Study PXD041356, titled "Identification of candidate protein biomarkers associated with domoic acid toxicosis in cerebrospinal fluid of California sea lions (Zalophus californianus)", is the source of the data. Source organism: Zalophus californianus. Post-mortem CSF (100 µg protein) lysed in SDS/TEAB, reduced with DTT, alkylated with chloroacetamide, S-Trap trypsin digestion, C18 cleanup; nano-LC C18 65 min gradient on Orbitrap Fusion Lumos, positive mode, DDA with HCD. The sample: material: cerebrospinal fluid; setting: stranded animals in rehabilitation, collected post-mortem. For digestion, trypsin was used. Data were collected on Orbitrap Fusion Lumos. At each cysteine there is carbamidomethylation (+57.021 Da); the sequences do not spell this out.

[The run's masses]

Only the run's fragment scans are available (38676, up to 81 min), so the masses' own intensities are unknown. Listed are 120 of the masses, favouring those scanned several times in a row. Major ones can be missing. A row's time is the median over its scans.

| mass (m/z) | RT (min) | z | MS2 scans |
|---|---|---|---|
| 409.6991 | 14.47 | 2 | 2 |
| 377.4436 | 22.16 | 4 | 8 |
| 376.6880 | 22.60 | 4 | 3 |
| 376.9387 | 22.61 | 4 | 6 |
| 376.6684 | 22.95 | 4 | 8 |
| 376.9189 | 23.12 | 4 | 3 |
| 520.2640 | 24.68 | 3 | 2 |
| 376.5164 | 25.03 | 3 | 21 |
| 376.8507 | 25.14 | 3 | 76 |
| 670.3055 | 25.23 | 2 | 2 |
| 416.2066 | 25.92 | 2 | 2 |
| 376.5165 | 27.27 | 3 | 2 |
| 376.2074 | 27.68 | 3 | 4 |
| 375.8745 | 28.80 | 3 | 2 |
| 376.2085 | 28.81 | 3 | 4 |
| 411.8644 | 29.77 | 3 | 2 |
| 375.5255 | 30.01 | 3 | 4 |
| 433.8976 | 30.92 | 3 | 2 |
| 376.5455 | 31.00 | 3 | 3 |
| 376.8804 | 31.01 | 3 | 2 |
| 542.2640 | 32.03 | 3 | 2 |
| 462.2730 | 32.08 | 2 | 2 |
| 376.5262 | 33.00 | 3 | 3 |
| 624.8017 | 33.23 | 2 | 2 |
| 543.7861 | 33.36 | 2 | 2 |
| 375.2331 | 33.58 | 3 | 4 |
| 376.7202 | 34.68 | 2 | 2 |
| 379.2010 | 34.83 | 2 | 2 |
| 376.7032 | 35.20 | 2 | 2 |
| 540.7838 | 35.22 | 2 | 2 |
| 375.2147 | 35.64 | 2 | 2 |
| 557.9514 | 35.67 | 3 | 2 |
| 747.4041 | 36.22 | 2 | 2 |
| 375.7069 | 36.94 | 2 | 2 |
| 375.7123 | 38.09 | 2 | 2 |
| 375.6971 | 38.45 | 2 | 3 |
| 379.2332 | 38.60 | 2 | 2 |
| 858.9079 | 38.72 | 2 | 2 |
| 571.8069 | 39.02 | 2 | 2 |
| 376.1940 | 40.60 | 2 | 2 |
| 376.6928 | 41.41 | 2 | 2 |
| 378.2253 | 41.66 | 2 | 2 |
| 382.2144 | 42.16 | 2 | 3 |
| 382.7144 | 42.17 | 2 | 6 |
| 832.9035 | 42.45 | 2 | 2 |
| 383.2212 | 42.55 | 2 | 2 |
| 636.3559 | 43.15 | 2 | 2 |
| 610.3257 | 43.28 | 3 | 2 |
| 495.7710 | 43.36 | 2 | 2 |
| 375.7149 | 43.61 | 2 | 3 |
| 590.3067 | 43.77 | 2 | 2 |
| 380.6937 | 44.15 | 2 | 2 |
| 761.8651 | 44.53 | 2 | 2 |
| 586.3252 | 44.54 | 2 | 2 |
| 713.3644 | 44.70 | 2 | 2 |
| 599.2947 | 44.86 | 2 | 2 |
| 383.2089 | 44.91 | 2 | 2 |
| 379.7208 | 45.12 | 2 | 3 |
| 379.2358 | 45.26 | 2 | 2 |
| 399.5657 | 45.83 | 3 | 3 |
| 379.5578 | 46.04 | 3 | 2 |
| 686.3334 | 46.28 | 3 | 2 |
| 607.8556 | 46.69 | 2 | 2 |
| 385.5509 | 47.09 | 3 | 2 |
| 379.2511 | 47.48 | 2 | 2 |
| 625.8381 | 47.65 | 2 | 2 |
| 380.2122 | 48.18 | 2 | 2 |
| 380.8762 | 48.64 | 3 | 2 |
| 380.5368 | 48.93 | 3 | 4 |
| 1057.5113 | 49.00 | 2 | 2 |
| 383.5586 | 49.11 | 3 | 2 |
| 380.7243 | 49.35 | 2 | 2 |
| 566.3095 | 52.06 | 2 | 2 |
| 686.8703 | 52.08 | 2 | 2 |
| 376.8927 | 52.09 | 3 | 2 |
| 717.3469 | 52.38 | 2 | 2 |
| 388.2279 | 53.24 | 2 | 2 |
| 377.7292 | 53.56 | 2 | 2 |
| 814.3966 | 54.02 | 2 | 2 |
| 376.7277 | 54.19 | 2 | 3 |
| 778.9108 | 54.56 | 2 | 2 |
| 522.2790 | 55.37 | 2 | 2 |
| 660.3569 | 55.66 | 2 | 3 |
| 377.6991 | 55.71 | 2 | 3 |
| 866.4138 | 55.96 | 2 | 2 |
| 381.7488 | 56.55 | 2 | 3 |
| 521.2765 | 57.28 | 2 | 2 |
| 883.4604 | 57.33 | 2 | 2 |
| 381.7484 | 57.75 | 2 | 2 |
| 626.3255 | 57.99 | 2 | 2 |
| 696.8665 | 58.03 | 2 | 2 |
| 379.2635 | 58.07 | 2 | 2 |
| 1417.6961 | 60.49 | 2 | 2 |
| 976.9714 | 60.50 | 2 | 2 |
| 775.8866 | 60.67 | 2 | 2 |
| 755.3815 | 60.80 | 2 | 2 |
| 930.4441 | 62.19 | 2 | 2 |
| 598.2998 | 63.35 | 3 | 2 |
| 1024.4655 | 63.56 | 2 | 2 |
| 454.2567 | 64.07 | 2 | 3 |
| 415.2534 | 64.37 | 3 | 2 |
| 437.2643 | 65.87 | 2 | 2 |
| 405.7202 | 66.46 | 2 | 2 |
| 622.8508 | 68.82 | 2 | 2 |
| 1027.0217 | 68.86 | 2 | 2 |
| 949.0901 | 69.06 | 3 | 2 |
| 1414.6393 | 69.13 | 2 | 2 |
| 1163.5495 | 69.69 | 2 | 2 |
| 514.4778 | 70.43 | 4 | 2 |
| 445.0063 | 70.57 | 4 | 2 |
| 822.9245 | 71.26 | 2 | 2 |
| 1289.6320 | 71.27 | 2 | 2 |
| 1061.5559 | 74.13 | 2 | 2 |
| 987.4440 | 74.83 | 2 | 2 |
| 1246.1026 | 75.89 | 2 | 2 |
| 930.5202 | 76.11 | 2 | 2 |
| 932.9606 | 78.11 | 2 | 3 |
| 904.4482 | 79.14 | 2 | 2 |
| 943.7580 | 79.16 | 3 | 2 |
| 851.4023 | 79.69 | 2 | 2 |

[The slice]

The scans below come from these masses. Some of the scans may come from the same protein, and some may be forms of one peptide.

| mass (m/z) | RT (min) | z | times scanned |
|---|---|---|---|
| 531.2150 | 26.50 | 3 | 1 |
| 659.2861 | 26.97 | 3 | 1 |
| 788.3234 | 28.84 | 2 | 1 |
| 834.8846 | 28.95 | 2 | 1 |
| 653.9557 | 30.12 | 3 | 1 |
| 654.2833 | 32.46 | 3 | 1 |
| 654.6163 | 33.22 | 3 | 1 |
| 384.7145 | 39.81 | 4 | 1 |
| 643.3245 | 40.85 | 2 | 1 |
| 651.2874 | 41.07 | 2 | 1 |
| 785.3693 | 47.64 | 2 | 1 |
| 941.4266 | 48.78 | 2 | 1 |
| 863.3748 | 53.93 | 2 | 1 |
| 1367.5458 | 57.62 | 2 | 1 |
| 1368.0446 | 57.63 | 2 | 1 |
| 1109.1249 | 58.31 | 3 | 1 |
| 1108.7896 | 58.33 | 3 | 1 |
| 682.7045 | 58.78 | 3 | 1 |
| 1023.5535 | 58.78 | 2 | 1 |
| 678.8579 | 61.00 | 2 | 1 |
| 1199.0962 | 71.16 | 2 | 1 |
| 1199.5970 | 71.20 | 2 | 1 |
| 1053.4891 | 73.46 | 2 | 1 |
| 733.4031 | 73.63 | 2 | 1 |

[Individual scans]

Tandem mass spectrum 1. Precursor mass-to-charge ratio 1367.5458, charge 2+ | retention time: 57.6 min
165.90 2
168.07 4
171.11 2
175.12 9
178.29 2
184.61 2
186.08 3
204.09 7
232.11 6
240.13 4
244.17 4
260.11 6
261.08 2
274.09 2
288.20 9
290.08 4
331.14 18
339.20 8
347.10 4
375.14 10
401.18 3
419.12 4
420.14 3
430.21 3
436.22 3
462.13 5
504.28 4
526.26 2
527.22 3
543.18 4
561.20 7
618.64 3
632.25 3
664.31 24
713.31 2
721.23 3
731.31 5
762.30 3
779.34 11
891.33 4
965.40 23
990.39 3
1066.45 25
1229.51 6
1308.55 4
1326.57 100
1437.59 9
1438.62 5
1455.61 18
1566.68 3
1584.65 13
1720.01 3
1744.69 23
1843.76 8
Top hit: GLCVDGECVCEEPYTGEDCSELR, probability 0.99
Fragment assignments: {"171.11": "b2", "175.12": "y1", "232.11": "internal CV-28", "260.11": "internal CV", "288.20": "y2", "290.08": "internal EC", "331.14": "b3", "347.10": "internal GEC", "375.14": "internal CVD", "419.12": "internal CEE", "420.14": "internal CVC", "430.21": "b4", "462.13": "internal DGEC", "504.28": "y4", "664.31": "y5", "731.31": "b7", "779.34": "y6", "891.33": "b8", "965.40": "y8", "990.39": "b9", "1066.45": "y9", "1229.51": "y10", "1308.55": "y11-18", "1326.57": "y11", "1437.59": "y12-18", "1455.61": "y12", "1584.65": "y13", "1744.69": "y14", "1843.76": "y15"}

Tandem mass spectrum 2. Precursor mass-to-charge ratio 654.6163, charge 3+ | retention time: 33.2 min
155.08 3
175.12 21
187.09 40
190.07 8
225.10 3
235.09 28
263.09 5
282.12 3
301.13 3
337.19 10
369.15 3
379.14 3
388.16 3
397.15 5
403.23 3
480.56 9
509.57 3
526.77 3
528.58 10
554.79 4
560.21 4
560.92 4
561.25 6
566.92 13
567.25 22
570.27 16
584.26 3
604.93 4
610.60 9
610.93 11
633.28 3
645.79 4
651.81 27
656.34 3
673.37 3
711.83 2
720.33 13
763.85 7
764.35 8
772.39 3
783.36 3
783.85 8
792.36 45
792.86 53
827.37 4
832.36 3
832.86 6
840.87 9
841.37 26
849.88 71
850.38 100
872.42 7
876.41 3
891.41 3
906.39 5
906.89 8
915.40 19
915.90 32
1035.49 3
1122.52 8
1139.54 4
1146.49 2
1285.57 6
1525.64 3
Top hit: MMN[Deamidated]GSHYSYSENRVER picked at isotope +1, probability 0.90
Fragment assignments: {"175.12": "y1", "225.10": "internal SH", "235.09": "a2", "263.09": "b2", "282.12": "internal GSH", "301.13": "internal HY", "337.19": "y5(2+)", "388.16": "internal SHY", "397.15": "internal N[Deamidated]GSH", "403.23": "y3", "528.58": "y13(3+)", "566.92": "y14(3+)", "567.25": "y14(3+) M+1", "570.27": "y9(2+)", "610.60": "y15(3+)", "610.93": "y15(3+) M+1", "651.81": "y10(2+)", "656.34": "y5-17", "673.37": "y5", "711.83": "y11-17(2+)", "720.33": "y11(2+)", "763.85": "y12(2+)", "764.35": "y12(2+) M+1", "783.36": "y13-18(2+)", "783.85": "y13-17(2+)", "792.36": "y13(2+)", "792.86": "y13(2+) M+1", "840.87": "y14-18(2+)", "841.37": "y14-17(2+)", "849.88": "y14(2+)", "850.38": "y14(2+) M+1", "872.42": "y7-17", "906.39": "y15-18(2+)", "906.89": "y15-17(2+)", "915.40": "y15(2+)", "915.90": "y15(2+) M+1", "1035.49": "y8-17", "1122.52": "y9-17", "1139.54": "y9", "1285.57": "y10-17"}

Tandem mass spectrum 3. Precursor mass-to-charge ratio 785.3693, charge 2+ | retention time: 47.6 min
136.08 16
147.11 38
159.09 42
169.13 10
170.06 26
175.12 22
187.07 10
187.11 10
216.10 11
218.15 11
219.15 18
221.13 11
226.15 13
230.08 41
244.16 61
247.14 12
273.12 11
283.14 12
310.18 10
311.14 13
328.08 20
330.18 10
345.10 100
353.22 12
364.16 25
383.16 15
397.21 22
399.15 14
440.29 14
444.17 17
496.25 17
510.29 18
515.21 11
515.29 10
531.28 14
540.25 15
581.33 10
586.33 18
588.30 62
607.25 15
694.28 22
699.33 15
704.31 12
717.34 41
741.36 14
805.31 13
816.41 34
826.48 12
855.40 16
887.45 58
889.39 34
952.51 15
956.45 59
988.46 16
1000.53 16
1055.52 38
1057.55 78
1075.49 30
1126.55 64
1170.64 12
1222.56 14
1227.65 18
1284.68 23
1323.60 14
Top hit: DNDVAVTNCALSYK, probability 0.99
Fragment assignments: {"136.08": "imm. Y", "147.11": "y1", "230.08": "b2", "310.18": "y2", "328.08": "b3-17", "345.10": "b3", "397.21": "y3", "444.17": "b4", "510.29": "y4", "515.21": "b5", "581.33": "y5", "741.36": "y6", "855.40": "y7", "956.45": "y8", "1055.52": "y9", "1126.55": "y10"}
Probable second peptide in the scan: GAGTGGLGLAVEGPSEAK/2 at m/z 785.91, with y2 218.15, y5 531.28, y6 588.30, y7 717.34, y8 816.41, y9 887.45, y10 1000.53, y11 1057.55, y13 1227.65, y14 1284.68

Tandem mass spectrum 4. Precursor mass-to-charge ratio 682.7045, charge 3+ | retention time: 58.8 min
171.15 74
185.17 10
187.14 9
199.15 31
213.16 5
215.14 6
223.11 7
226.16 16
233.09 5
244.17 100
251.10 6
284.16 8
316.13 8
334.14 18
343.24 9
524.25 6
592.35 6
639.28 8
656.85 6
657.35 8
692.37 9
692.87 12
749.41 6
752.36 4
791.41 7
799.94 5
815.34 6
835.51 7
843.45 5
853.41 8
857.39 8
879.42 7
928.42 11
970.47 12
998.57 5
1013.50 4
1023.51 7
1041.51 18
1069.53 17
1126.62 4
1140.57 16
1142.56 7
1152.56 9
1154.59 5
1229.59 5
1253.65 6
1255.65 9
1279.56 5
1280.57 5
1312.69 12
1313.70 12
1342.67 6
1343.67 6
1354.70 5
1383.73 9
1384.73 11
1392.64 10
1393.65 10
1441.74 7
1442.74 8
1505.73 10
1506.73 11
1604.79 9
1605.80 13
Top hit: VVYSTLAGEQYHELLVPK, probability 0.99
Fragment assignments: {"171.15": "a2", "199.15": "b2", "226.16": "y2-18", "244.17": "y2", "343.24": "y3", "656.85": "y11(2+)", "657.35": "y11(2+) M+1", "692.37": "y12(2+)", "692.87": "y12(2+) M+1", "835.51": "y7", "998.57": "y8", "1126.62": "y9", "1312.69": "y11", "1313.70": "y11 M+1", "1383.73": "y12", "1384.73": "y12 M+1"}

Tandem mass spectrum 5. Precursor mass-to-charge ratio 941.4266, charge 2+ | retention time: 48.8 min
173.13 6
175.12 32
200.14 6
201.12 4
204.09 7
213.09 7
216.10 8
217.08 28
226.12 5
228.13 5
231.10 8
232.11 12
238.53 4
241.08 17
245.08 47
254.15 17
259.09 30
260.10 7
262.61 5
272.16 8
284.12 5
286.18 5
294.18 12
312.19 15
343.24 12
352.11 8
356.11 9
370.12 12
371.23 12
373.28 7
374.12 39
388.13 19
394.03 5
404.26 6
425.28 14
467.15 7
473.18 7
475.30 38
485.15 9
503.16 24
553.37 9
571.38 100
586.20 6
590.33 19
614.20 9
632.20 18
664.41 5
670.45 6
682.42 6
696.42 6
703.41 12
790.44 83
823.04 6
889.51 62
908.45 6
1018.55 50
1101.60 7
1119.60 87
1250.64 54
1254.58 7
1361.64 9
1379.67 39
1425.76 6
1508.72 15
Top hit: DEEEEMTEVSLDATKR, probability 0.99
Fragment assignments: {"173.13": "internal SL-28", "175.12": "y1", "201.12": "internal SL", "213.09": "internal TE-18", "217.08": "a2", "231.10": "internal TE", "241.08": "internal EE-18", "245.08": "b2", "259.09": "internal EE", "286.18": "y2-17", "356.11": "b3-18", "370.12": "internal EEE-18", "374.12": "b3", "388.13": "internal EEE", "404.26": "y3", "475.30": "y4", "485.15": "b4-18", "503.16": "b4", "590.33": "y5", "614.20": "b5-18", "632.20": "b5", "703.41": "y6", "790.44": "y7", "889.51": "y8", "1018.55": "y9", "1119.60": "y10", "1250.64": "y11", "1508.72": "y13"}

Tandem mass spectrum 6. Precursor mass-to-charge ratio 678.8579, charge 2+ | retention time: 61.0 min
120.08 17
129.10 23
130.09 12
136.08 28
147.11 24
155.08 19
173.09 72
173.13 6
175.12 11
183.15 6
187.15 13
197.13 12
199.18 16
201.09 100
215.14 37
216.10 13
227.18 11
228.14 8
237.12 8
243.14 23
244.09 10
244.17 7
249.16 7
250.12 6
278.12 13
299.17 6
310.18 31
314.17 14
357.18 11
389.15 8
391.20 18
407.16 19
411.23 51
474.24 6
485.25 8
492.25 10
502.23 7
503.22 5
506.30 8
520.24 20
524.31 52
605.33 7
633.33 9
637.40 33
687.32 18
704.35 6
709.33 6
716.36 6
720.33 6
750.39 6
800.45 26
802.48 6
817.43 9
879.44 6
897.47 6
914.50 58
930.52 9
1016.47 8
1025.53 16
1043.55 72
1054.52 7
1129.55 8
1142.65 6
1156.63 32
Top hit: AEIENYILTYK, probability 0.99
Fragment assignments: {"129.10": "y1-18", "130.09": "y1-17", "136.08": "imm. Y", "147.11": "y1", "173.09": "a2", "187.15": "internal LT-28", "197.13": "internal LT-18", "199.18": "internal IL-28", "201.09": "b2", "215.14": "internal LT", "216.10": "internal EN-28", "227.18": "internal IL", "243.14": "internal EI", "244.09": "internal EN", "250.12": "internal NY-28", "278.12": "internal NY", "310.18": "y2", "314.17": "b3", "357.18": "internal IEN", "389.15": "internal ENY-18", "391.20": "internal NYI", "407.16": "internal ENY", "411.23": "y3", "506.30": "y4-18", "520.24": "internal IENY", "524.31": "y4", "637.40": "y5", "720.33": "b6", "800.45": "y6", "897.47": "y7-17", "914.50": "y7", "1025.53": "y8-18", "1043.55": "y8", "1156.63": "y9"}

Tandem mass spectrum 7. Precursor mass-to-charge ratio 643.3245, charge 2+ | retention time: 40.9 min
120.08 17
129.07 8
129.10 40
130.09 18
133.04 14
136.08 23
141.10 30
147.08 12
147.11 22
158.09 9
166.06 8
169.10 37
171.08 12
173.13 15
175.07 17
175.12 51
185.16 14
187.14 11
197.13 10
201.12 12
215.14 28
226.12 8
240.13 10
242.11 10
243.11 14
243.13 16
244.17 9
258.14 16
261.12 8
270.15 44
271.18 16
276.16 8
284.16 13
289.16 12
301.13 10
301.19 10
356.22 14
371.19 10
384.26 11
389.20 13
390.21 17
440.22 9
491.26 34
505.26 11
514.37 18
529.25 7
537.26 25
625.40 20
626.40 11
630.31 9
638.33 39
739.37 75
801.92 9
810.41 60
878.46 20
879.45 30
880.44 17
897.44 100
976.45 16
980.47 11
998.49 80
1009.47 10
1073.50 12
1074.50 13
Top hit: SSLTSATFTTGGR, probability 0.99
Fragment assignments: {"120.08": "imm. F", "147.08": "a2", "158.09": "y1-17", "173.13": "internal SL-28", "175.07": "b2", "175.12": "y1", "187.14": "internal LT-28", "197.13": "internal LT-18", "201.12": "internal SL", "215.14": "internal LT", "270.15": "b3-18", "289.16": "y3", "371.19": "b4-18", "389.20": "b4", "390.21": "y4", "440.22": "y9-18(2+)", "491.26": "y5", "630.31": "b7-18", "638.33": "y6", "739.37": "y7", "810.41": "y8", "897.44": "y9", "980.47": "y10-18", "998.49": "y10"}

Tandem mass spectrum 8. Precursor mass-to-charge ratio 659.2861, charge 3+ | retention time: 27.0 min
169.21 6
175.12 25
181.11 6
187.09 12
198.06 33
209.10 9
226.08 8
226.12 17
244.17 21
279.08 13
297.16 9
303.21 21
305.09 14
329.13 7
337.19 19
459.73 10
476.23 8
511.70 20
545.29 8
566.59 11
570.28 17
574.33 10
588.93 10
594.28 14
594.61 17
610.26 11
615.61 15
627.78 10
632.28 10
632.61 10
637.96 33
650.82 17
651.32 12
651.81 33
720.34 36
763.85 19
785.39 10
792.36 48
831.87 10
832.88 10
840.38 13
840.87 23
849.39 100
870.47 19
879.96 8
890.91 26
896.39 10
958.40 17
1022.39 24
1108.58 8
Top hit: MM[Oxidation]NGSHYSYSENRVER, probability 0.55; else M[Oxidation]MNGSHYSYSENRVER, probability 0.45
Fragment assignments for the leading candidate: {"175.12": "y1", "279.08": "b2", "329.13": "b3-64", "337.19": "y5(2+)", "566.59": "y14(3+)", "570.28": "y9(2+)", "615.61": "y15(3+)", "637.96": "p-64(3+)", "651.81": "y10(2+)", "720.34": "y11(2+)", "763.85": "y12(2+)", "785.39": "y6-17", "792.36": "y13(2+)", "840.38": "y14-18(2+)", "840.87": "y14-17(2+)", "849.39": "y14(2+)"}

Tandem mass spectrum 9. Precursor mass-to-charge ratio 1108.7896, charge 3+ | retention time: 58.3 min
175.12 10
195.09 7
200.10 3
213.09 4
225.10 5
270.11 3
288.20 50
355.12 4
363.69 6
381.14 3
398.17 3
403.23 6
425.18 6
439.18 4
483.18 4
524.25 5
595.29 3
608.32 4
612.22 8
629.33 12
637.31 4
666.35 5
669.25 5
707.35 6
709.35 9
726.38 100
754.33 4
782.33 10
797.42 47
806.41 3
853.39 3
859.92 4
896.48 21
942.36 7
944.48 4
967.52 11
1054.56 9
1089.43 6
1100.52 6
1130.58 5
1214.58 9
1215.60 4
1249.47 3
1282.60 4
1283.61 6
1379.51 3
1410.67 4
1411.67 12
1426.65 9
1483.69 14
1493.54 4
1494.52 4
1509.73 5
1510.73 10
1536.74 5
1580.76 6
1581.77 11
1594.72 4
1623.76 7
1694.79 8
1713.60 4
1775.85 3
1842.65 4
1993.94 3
Top hit: GHCQEGLCFCEDGYQGPDCSAVAPPEDLR, probability 0.99
Fragment assignments: {"175.12": "y1", "195.09": "b2", "213.09": "internal PD", "270.11": "internal GPD", "288.20": "y2", "355.12": "b3", "363.69": "y6(2+)", "398.17": "internal QGPD", "403.23": "y3", "439.18": "internal PPED", "483.18": "b4", "612.22": "b5", "629.33": "y5", "709.35": "y6-17", "726.38": "y6", "754.33": "a7", "782.33": "b7", "797.42": "y7", "896.48": "y8", "942.36": "b8", "967.52": "y9", "1054.56": "y10", "1089.43": "b9", "1214.58": "y11", "1249.47": "b10", "1426.65": "y13", "1483.69": "y14", "1493.54": "b12", "1594.72": "y15-17", "1713.60": "b14"}
Probable second peptide in the scan: HSAEVASYQDSVGQLENDLR/2 at m/z 1109.53, with b2 225.10, b4 425.18, b5 524.25, b6 595.29, y8 944.48, y10 1130.58, y13 1536.74, y14 1623.76, y15 1694.79, y18 1993.94

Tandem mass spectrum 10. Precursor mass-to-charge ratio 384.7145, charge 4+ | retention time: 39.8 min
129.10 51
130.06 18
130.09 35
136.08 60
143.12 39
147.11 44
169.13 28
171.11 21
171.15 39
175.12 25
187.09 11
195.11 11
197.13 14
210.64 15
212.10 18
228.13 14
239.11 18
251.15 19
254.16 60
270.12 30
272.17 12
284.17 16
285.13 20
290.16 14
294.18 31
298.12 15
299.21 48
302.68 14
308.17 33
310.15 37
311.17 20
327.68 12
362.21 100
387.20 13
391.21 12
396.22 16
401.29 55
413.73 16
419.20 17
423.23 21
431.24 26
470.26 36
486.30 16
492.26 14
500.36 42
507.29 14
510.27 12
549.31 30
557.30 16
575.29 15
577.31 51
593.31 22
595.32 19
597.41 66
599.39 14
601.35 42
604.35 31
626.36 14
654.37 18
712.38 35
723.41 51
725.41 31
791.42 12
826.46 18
Top hit: VATHLSTPQGLHFK, probability 0.90
Fragment assignments: {"129.10": "y1-18", "130.09": "y1-17", "143.12": "a2", "147.11": "y1", "171.11": "b2", "294.18": "y2", "391.21": "b4-18", "413.73": "y7(2+)", "431.24": "y3", "601.35": "y5", "712.38": "y6-17", "826.46": "y7"}

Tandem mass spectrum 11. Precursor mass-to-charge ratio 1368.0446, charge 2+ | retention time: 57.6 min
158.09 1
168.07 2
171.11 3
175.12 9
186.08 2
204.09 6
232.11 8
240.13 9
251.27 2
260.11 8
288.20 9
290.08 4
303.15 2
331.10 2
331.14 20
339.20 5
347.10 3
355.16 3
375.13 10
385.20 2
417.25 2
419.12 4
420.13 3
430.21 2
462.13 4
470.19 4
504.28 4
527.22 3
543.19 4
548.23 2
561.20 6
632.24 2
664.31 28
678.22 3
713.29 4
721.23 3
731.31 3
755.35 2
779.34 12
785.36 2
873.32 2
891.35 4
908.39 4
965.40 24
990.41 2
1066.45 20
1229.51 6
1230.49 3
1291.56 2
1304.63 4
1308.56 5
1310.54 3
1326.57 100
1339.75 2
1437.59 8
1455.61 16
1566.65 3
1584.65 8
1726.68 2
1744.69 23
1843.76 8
Top hit: GLCVDGECVCEEPYTGEDCSELR picked at isotope +1, probability 0.99
Fragment assignments: {"158.09": "y1-17", "171.11": "b2", "175.12": "y1", "232.11": "internal CV-28", "260.11": "internal CV", "288.20": "y2", "290.08": "internal EC", "303.15": "a3", "331.14": "b3", "347.10": "internal GEC", "375.13": "internal CVD", "417.25": "y3", "419.12": "internal CEE", "420.13": "internal CVC", "430.21": "b4", "462.13": "internal DGEC", "504.28": "y4", "527.22": "b5-18", "548.23": "internal PYTGE", "664.31": "y5", "713.29": "b7-18", "731.31": "b7", "779.34": "y6", "873.32": "b8-18", "908.39": "y7", "965.40": "y8", "990.41": "b9", "1066.45": "y9", "1229.51": "y10", "1308.56": "y11-18", "1326.57": "y11", "1437.59": "y12-18", "1455.61": "y12", "1566.65": "y13-18", "1584.65": "y13", "1726.68": "y14-18", "1744.69": "y14", "1843.76": "y15"}

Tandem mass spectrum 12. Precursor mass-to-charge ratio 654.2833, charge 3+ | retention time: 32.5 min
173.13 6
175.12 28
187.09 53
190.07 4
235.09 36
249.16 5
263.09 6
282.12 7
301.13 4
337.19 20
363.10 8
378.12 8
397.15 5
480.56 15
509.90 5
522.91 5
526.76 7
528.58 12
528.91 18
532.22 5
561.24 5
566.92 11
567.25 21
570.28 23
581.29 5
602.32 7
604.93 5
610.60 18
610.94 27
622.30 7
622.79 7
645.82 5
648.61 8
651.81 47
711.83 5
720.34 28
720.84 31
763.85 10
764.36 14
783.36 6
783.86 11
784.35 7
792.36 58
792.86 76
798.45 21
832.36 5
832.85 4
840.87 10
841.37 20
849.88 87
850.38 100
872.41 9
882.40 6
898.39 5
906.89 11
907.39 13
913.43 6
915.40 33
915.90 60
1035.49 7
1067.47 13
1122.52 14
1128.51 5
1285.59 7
Top hit: MMN[Deamidated]GSHYSYSENRVER, probability 0.99
Fragment assignments: {"175.12": "y1", "235.09": "a2", "263.09": "b2", "282.12": "internal GSH", "301.13": "internal HY", "337.19": "y5(2+)", "378.12": "b3", "526.76": "y8(2+)", "528.58": "y13(3+)", "528.91": "y13(3+) M+1", "566.92": "y14(3+)", "567.25": "y14(3+) M+1", "570.28": "y9(2+)", "610.60": "y15(3+)", "610.94": "y15(3+) M+1", "648.61": "p-17(3+)", "651.81": "y10(2+)", "711.83": "y11-17(2+)", "720.34": "y11(2+)", "720.84": "y11(2+) M+1", "763.85": "y12(2+)", "764.36": "y12(2+) M+1", "783.36": "y13-18(2+)", "783.86": "y13-17(2+)", "792.36": "y13(2+)", "792.86": "y13(2+) M+1", "840.87": "y14-18(2+)", "841.37": "y14-17(2+)", "849.88": "y14(2+)", "850.38": "y14(2+) M+1", "872.41": "y7-17", "906.89": "y15-17(2+)", "907.39": "y15-17(2+) M+1", "915.40": "y15(2+)", "915.90": "y15(2+) M+1", "1035.49": "y8-17", "1122.52": "y9-17", "1285.59": "y10-17"}

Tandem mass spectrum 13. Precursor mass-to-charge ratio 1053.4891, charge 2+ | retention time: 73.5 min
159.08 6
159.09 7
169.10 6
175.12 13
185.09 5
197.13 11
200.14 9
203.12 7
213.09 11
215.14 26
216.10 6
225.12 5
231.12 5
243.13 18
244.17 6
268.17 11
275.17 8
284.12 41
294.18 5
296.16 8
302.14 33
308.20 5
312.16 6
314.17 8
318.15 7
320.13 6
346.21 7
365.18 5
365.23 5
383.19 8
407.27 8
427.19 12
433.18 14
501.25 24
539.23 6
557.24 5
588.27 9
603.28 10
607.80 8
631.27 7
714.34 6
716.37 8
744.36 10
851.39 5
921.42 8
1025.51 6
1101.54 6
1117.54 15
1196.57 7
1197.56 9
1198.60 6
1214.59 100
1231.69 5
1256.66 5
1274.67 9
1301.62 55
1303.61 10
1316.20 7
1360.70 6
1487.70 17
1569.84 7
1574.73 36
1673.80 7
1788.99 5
Top hit: DSVMVSWSPPVASFDYYR, probability 0.99
Fragment assignments: {"159.08": "internal AS", "159.09": "imm. W", "175.12": "y1", "185.09": "internal SP", "197.13": "internal PV", "203.12": "internal VM-28", "231.12": "internal VM", "268.17": "internal PVA", "284.12": "b3-18", "294.18": "internal PPV", "302.14": "b3", "318.15": "internal SVM", "433.18": "b4", "501.25": "y3", "607.80": "y10(2+)", "744.36": "y12(2+)", "921.42": "y7", "1117.54": "y9", "1196.57": "y10-18", "1197.56": "y10-17", "1214.59": "y10", "1301.62": "y11", "1487.70": "y12", "1574.73": "y13", "1673.80": "y14"}

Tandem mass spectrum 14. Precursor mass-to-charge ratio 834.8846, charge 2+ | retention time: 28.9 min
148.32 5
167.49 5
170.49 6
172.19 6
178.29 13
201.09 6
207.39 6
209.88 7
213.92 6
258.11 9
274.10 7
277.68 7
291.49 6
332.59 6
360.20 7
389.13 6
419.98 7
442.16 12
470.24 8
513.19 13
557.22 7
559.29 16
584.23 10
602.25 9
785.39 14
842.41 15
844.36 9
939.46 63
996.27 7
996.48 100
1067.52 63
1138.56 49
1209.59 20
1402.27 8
Top hit: SDGEAAAAGPGPEGAAGGAR, probability 0.99
Fragment assignments: {"201.09": "internal EA", "258.11": "internal GEA", "360.20": "y4", "389.13": "b4", "442.16": "b5-18", "470.24": "y11(2+)", "513.19": "b6-18", "559.29": "y7", "584.23": "b7-18", "602.25": "b7", "785.39": "y9", "842.41": "y10", "939.46": "y11", "996.48": "y12", "1067.52": "y13", "1138.56": "y14", "1209.59": "y15"}

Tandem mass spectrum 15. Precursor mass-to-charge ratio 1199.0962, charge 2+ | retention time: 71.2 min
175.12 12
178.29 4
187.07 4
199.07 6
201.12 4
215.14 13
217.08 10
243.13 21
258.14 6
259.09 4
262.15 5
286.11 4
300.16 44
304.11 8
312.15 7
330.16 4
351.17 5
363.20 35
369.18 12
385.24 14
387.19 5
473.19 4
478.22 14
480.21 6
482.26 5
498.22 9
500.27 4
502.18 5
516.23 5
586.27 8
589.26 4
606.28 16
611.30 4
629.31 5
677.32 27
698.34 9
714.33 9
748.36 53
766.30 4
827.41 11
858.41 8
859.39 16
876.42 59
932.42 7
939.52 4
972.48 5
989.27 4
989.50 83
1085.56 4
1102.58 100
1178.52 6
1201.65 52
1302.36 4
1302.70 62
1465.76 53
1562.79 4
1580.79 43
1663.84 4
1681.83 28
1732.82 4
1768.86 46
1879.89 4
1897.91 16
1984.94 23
Top hit: LEGLSESTDYTVLLQAAQDTSR, probability 0.99
Fragment assignments: {"175.12": "y1", "187.07": "internal EG", "199.07": "internal SE-18", "201.12": "internal LS", "215.14": "a2", "217.08": "internal SE", "243.13": "b2", "258.14": "internal GLS", "262.15": "y2", "286.11": "internal SES-18", "300.16": "b3", "304.11": "internal SES", "312.15": "internal LSE-18", "330.16": "internal LSE", "363.20": "y3", "387.19": "internal EGLS", "478.22": "y4", "482.26": "b5-18", "500.27": "b5", "589.26": "y5-17", "606.28": "y5", "611.30": "b6-18", "629.31": "b6", "677.32": "y6", "698.34": "b7-18", "748.36": "y7", "858.41": "y8-18", "859.39": "y8-17", "876.42": "y8", "932.42": "b9", "972.48": "y9-17", "989.50": "y9", "1085.56": "y10-17", "1102.58": "y10", "1178.52": "b11-18", "1201.65": "y11", "1302.70": "y12", "1465.76": "y13", "1562.79": "y14-18", "1580.79": "y14", "1681.83": "y15", "1768.86": "y16", "1879.89": "y17-18", "1897.91": "y17", "1984.94": "y18"}

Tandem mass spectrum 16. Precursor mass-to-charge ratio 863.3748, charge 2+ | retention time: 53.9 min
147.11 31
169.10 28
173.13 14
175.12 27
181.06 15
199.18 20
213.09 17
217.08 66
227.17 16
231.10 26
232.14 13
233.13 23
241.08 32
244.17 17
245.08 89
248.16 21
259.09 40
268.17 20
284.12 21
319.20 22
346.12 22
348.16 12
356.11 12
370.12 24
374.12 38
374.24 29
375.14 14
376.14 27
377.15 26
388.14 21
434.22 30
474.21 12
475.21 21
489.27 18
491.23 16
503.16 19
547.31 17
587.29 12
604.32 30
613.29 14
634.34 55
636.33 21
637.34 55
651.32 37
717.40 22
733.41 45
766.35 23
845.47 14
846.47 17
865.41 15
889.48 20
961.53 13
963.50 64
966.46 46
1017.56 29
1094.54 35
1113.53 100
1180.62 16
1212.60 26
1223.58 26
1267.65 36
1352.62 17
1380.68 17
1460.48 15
Against scan 5, the neutral mass is about 156.10 Da lighter. Recurring here: that scan's b2 and b4. Shifted by that mass: that scan's y3 to 248.16 (y2 here), y4 to 319.20 (y3 here), y5 to 434.22 (y4 here), y6 to 547.31 (y5 here), y7 to 634.34 (y6 here).
Top hit: DEEEEMTEVSLDATK, probability 0.99
Fragment assignments: {"147.11": "y1", "217.08": "a2", "245.08": "b2", "248.16": "y2", "319.20": "y3", "346.12": "a3", "356.11": "b3-18", "370.12": "internal EEE-18", "388.14": "internal EEE", "434.22": "y4", "503.16": "b4", "547.31": "y5", "634.34": "y6", "733.41": "y7", "963.50": "y9", "1094.54": "y10", "1223.58": "y11", "1352.62": "y12"}

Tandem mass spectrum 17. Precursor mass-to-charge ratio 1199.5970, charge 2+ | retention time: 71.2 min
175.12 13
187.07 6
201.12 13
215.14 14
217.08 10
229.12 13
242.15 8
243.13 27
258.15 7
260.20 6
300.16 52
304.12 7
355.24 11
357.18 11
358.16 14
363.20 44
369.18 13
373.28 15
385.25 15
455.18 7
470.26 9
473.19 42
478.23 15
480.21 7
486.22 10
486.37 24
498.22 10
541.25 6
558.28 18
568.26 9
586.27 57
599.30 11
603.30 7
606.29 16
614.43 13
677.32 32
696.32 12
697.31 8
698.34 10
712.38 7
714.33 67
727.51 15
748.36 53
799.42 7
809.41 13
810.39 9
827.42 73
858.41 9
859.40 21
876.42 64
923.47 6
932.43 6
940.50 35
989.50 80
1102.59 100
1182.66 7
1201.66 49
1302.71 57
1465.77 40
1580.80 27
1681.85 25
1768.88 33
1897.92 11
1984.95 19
Top hit: LEGLSESTDYTVLLQAAQDTSR picked at isotope +1, probability 0.99
Fragment assignments: {"175.12": "y1", "187.07": "internal EG", "201.12": "internal LS", "215.14": "a2", "217.08": "internal SE", "242.15": "internal LQ", "243.13": "b2", "258.15": "internal GLS", "300.16": "b3", "304.12": "internal SES", "355.24": "internal LLQ", "363.20": "y3", "478.23": "y4", "606.29": "y5", "677.32": "y6", "698.34": "b7-18", "748.36": "y7", "858.41": "y8-18", "859.40": "y8-17", "876.42": "y8", "932.43": "b9", "989.50": "y9", "1102.59": "y10", "1201.66": "y11", "1302.71": "y12", "1465.77": "y13", "1580.80": "y14", "1681.85": "y15", "1768.88": "y16", "1897.92": "y17", "1984.95": "y18"}

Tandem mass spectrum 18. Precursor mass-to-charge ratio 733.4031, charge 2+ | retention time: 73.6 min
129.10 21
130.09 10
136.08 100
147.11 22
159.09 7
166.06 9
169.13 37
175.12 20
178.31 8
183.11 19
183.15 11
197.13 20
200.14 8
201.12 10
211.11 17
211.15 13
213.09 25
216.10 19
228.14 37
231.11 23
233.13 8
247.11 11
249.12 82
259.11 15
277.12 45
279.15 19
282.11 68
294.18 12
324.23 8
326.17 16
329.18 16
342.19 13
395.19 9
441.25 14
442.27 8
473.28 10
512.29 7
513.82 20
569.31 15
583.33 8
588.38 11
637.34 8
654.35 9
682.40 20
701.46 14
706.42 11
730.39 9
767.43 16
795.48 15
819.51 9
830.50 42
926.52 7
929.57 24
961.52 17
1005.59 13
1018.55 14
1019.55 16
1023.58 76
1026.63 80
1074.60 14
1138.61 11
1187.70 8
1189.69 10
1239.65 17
Top hit: EFYPVELTNLLK, probability 0.99
Fragment assignments: {"129.10": "y1-18", "130.09": "y1-17", "136.08": "imm. Y", "147.11": "y1", "249.12": "a2", "259.11": "b2-18", "277.12": "b2", "326.17": "internal PVE", "442.27": "internal LTNL", "513.82": "y9(2+)", "588.38": "y5", "654.35": "internal PVELTN", "701.46": "y6", "830.50": "y7", "929.57": "y8", "1026.63": "y9", "1189.69": "y10"}
Probable second peptide in the scan: LNTDPMLLQFFK/2 at m/z 733.90, with b2 228.14, y2 294.18, b3 329.18, y3 441.25, y4 569.31, y5 682.40, y6 795.48, y8 1023.58, y9 1138.61, y10 1239.65

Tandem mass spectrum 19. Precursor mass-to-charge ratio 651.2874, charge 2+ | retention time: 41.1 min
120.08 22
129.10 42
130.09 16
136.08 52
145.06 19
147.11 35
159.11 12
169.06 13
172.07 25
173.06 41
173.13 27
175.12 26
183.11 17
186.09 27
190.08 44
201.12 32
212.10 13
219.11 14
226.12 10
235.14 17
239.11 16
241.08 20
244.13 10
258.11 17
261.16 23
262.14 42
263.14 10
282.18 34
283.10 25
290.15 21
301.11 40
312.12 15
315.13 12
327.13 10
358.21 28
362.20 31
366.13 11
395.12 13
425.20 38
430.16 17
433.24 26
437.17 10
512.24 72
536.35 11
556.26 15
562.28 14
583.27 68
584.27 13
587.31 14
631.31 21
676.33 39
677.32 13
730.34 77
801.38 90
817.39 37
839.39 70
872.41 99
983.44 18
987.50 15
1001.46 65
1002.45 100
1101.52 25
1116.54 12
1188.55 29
Top hit: DGQEAAFASYDK, probability 0.99
Fragment assignments: {"120.08": "imm. F", "129.10": "y1-18", "130.09": "y1-17", "136.08": "imm. Y", "145.06": "a2", "147.11": "y1", "173.06": "b2", "186.09": "internal GQ", "219.11": "internal AF", "244.13": "y2-18", "258.11": "internal QE", "262.14": "y2", "283.10": "b3-18", "290.15": "internal AAF", "301.11": "b3", "315.13": "internal GQE", "366.13": "internal SYD", "425.20": "y3", "430.16": "b4", "437.17": "internal ASYD", "512.24": "y4", "556.26": "y10-18(2+)", "583.27": "y5", "730.34": "y6", "801.38": "y7", "872.41": "y8", "983.44": "y9-18", "1001.46": "y9"}

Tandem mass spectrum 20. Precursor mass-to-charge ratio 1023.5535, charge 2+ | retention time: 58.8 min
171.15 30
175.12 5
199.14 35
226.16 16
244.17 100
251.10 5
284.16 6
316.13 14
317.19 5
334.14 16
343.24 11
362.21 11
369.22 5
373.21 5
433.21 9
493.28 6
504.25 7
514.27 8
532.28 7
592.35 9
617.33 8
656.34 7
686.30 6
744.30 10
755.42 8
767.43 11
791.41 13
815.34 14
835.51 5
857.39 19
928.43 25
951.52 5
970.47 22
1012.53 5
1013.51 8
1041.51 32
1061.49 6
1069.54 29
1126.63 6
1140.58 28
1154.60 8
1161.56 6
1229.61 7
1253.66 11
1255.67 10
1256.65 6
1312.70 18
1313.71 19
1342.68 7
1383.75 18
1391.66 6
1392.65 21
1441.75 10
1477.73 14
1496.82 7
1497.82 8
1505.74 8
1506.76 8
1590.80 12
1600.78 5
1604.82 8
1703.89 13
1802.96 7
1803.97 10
The same neutral mass as scan 4, in a different charge state and at about the same time. Shared peaks include that scan's b2, y2, y3, y7, y9, y11 and y12.
Top hit: VVYSTLAGEQYHELLVPK, probability 0.99
Fragment assignments: {"171.15": "a2", "199.14": "b2", "226.16": "y2-18", "244.17": "y2", "343.24": "y3", "362.21": "b3", "373.21": "internal STLA", "493.28": "internal HELL", "532.28": "b5-18", "835.51": "y7", "1126.63": "y9", "1255.67": "y10", "1312.70": "y11", "1313.71": "y11 M+1", "1383.75": "y12", "1477.73": "b13", "1496.82": "y13", "1497.82": "y13 M+1", "1590.80": "b14", "1703.89": "b15", "1802.96": "b16", "1803.97": "b16 M+1"}

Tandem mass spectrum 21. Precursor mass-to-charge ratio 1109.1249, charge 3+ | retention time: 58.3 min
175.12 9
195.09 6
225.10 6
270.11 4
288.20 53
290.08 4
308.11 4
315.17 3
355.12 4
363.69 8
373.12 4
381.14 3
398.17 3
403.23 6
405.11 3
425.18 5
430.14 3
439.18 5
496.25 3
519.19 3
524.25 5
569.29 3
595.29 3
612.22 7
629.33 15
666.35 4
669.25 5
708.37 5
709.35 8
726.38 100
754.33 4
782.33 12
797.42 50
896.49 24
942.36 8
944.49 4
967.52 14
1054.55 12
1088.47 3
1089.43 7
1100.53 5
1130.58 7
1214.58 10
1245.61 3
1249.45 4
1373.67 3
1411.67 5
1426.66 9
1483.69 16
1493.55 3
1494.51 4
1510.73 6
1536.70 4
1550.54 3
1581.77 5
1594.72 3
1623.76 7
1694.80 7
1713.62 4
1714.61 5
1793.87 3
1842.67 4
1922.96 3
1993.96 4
Top hit: GHCQEGLCFCEDGYQGPDCSAVAPPEDLR picked at isotope +1, probability 0.98
Fragment assignments: {"175.12": "y1", "195.09": "b2", "270.11": "internal GPD", "288.20": "y2", "290.08": "internal CE", "308.11": "internal CF", "315.17": "y5(2+)", "355.12": "b3", "363.69": "y6(2+)", "373.12": "internal PDC", "398.17": "internal QGPD", "403.23": "y3", "405.11": "internal CED", "430.14": "internal GPDC", "439.18": "internal PPED", "612.22": "b5", "629.33": "y5", "669.25": "b6", "708.37": "y6-18", "709.35": "y6-17", "726.38": "y6", "754.33": "a7", "782.33": "b7", "797.42": "y7", "896.49": "y8", "942.36": "b8", "967.52": "y9", "1054.55": "y10", "1089.43": "b9", "1214.58": "y11", "1249.45": "b10", "1426.66": "y13", "1483.69": "y14", "1550.54": "b13", "1594.72": "y15-17", "1713.62": "b14"}

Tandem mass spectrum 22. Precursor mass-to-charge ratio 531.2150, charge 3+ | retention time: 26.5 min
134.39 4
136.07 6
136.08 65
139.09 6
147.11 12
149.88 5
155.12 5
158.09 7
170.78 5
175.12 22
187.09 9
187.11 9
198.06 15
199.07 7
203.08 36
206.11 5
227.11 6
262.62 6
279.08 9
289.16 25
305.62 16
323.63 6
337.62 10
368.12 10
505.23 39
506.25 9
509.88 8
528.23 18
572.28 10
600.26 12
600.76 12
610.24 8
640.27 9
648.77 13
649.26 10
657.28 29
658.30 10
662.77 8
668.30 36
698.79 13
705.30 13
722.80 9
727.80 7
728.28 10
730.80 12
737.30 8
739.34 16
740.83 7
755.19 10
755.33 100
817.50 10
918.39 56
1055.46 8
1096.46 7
Top hit: M[Oxidation]MNGSHYSYSENR, probability 0.60; else MM[Oxidation]NGSHYSYSENR, probability 0.40
Fragment assignments for the leading candidate: {"136.08": "imm. Y", "158.09": "y1-17", "175.12": "y1", "279.08": "b2", "289.16": "y2", "337.62": "b6(2+)", "505.23": "y4", "509.88": "p-64(3+)", "528.23": "y8(2+)", "600.26": "y10(2+)", "600.76": "y10(2+) M+1", "610.24": "b6-64", "648.77": "y11-17(2+)", "657.28": "y11(2+)", "668.30": "y5", "722.80": "y12(2+)", "755.33": "y6", "918.39": "y7", "1055.46": "y8"}

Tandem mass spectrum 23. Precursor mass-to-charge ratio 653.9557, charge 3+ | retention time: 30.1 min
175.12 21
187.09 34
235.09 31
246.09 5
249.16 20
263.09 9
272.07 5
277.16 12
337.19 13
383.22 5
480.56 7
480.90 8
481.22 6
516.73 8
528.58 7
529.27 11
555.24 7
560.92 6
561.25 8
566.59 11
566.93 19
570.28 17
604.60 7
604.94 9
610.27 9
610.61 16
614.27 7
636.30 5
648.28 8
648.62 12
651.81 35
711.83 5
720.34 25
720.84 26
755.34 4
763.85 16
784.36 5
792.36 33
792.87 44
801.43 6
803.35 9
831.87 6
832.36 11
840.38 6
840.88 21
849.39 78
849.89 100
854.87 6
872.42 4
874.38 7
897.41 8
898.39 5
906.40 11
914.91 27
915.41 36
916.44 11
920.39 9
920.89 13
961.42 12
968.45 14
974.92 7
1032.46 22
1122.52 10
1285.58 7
Against scan 12, this peptide measures about 0.98 Da lighter. The peaks in common include scan 12's y1, y5(2+), y9(2+), y10(2+), y11(2+), y12(2+), y13(2+) and y13(3+). Shifted by that mass, divided by the ion's charge: scan 12's y14(2+) to 849.39, y14(3+) to 566.59, y15(2+) to 914.91, y15(3+) to 610.27.
Top hit: MMNGSHYSYSENRVER, probability 0.99
Fragment assignments: {"175.12": "y1", "235.09": "a2", "263.09": "b2", "337.19": "y5(2+)", "528.58": "y13(3+)", "566.59": "y14(3+)", "566.93": "y14(3+) M+1", "570.28": "y9(2+)", "610.27": "y15(3+)", "610.61": "y15(3+) M+1", "648.28": "p-17(3+)", "648.62": "p-17(3+) M+1", "651.81": "y10(2+)", "711.83": "y11-17(2+)", "720.34": "y11(2+)", "720.84": "y11(2+) M+1", "755.34": "y12-17(2+)", "763.85": "y12(2+)", "792.36": "y13(2+)", "792.87": "y13(2+) M+1", "840.38": "y14-18(2+)", "840.88": "y14-17(2+)", "849.39": "y14(2+)", "849.89": "y14(2+) M+1", "872.42": "y7-17", "906.40": "y15-17(2+)", "914.91": "y15(2+)", "915.41": "y15(2+) M+1", "1122.52": "y9-17", "1285.58": "y10-17"}
Probable second peptide in the scan: YLASASAM[Oxidation]DHAR/2 at m/z 654.81, with b2 277.16, y3 383.22, y7 803.35, y8 874.38, y9 961.42, y10 1032.46

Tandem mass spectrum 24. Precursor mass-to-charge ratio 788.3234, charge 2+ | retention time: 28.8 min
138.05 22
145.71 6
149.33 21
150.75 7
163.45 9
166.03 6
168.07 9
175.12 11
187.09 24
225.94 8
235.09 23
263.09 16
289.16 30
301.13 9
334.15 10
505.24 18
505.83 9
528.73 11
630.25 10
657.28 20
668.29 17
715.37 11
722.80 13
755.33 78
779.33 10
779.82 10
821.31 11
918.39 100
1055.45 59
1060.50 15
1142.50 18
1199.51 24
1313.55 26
Relative to scan 23, this peptide measures about 384.21 Da lighter. Recurring here: scan 23's b2 and y1. Shifted by that mass, divided by the ion's charge: that scan's y14(2+) to 657.28 (y11(2+) here), y15(2+) to 722.80 (y12(2+) here).
Top hit: MMNGSHYSYSENR, probability 0.99
Fragment assignments: {"175.12": "y1", "235.09": "a2", "263.09": "b2", "289.16": "y2", "301.13": "internal HY", "505.24": "y4", "657.28": "y11(2+)", "668.29": "y5", "722.80": "y12(2+)", "755.33": "y6", "779.33": "p-18(2+)", "779.82": "p-17(2+)", "821.31": "b7", "918.39": "y7", "1055.45": "y8", "1142.50": "y9", "1199.51": "y10", "1313.55": "y11"}

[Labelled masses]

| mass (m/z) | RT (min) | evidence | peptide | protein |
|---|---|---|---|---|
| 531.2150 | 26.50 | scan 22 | M[Oxidation]MNGSHYSYSENR (site uncertain) | PARK7 |
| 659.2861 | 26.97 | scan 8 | MM[Oxidation]NGSHYSYSENRVER (site uncertain) | PARK7 |
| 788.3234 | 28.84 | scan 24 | MMNGSHYSYSENR | PARK7 |
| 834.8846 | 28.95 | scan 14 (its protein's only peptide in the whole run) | SDGEAAAAGPGPEGAAGGAR | XKR7 (rests on one peptide) |
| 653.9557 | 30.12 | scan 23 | MMNGSHYSYSENRVER | PARK7 |
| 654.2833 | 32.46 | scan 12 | MMN[Deamidated]GSHYSYSENRVER | PARK7 |
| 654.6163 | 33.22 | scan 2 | MMN[Deamidated]GSHYSYSENRVER picked at isotope +1 | PARK7 |
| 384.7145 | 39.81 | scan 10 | VATHLSTPQGLHFK | TNR |
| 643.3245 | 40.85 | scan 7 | SSLTSATFTTGGR | TNR |
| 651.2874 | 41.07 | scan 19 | DGQEAAFASYDK | TNR |
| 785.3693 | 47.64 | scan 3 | DNDVAVTNCALSYK | TNR |
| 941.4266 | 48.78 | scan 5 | DEEEEMTEVSLDATKR | TNR |
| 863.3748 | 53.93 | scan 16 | DEEEEMTEVSLDATK | TNR |
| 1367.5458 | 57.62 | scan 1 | GLCVDGECVCEEPYTGEDCSELR | TNR |
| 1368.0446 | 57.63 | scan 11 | GLCVDGECVCEEPYTGEDCSELR picked at isotope +1 | TNR |
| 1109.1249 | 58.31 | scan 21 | GHCQEGLCFCEDGYQGPDCSAVAPPEDLR picked at isotope +1 | TNR |
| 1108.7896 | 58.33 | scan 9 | GHCQEGLCFCEDGYQGPDCSAVAPPEDLR | TNR |
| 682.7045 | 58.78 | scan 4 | VVYSTLAGEQYHELLVPK | TNR |
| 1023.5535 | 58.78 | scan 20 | VVYSTLAGEQYHELLVPK | TNR |
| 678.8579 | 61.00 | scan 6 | AEIENYILTYK | TNR |
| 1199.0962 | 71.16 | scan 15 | LEGLSESTDYTVLLQAAQDTSR | TNR |
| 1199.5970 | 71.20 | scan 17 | LEGLSESTDYTVLLQAAQDTSR picked at isotope +1 | TNR |
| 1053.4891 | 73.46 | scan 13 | DSVMVSWSPPVASFDYYR | TNR |
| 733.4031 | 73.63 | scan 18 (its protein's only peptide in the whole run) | EFYPVELTNLLK | TMEM97 (rests on one peptide) |

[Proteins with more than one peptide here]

- Scans 1, 3, 4, 5, 6, 7, 9, 10, 11, 13, 15, 16, 17, 19, 20 and 21: 12 peptides of Tenascin-R (TNR, A0A6J2ET98). These scans cover residues 243-265, 305-333, 411-424, 626-643, 812-827, 878-895, 1066-1076, 1096-1130, 1232-1243 and 1282-1295 of its 1358 residues.
- Scans 2, 8, 12, 22, 23 and 24: 2 peptides of Parkinson disease protein 7 homolog (PARK7, A0A6J2BAB9). These scans cover residues 133-148 of its 189 residues.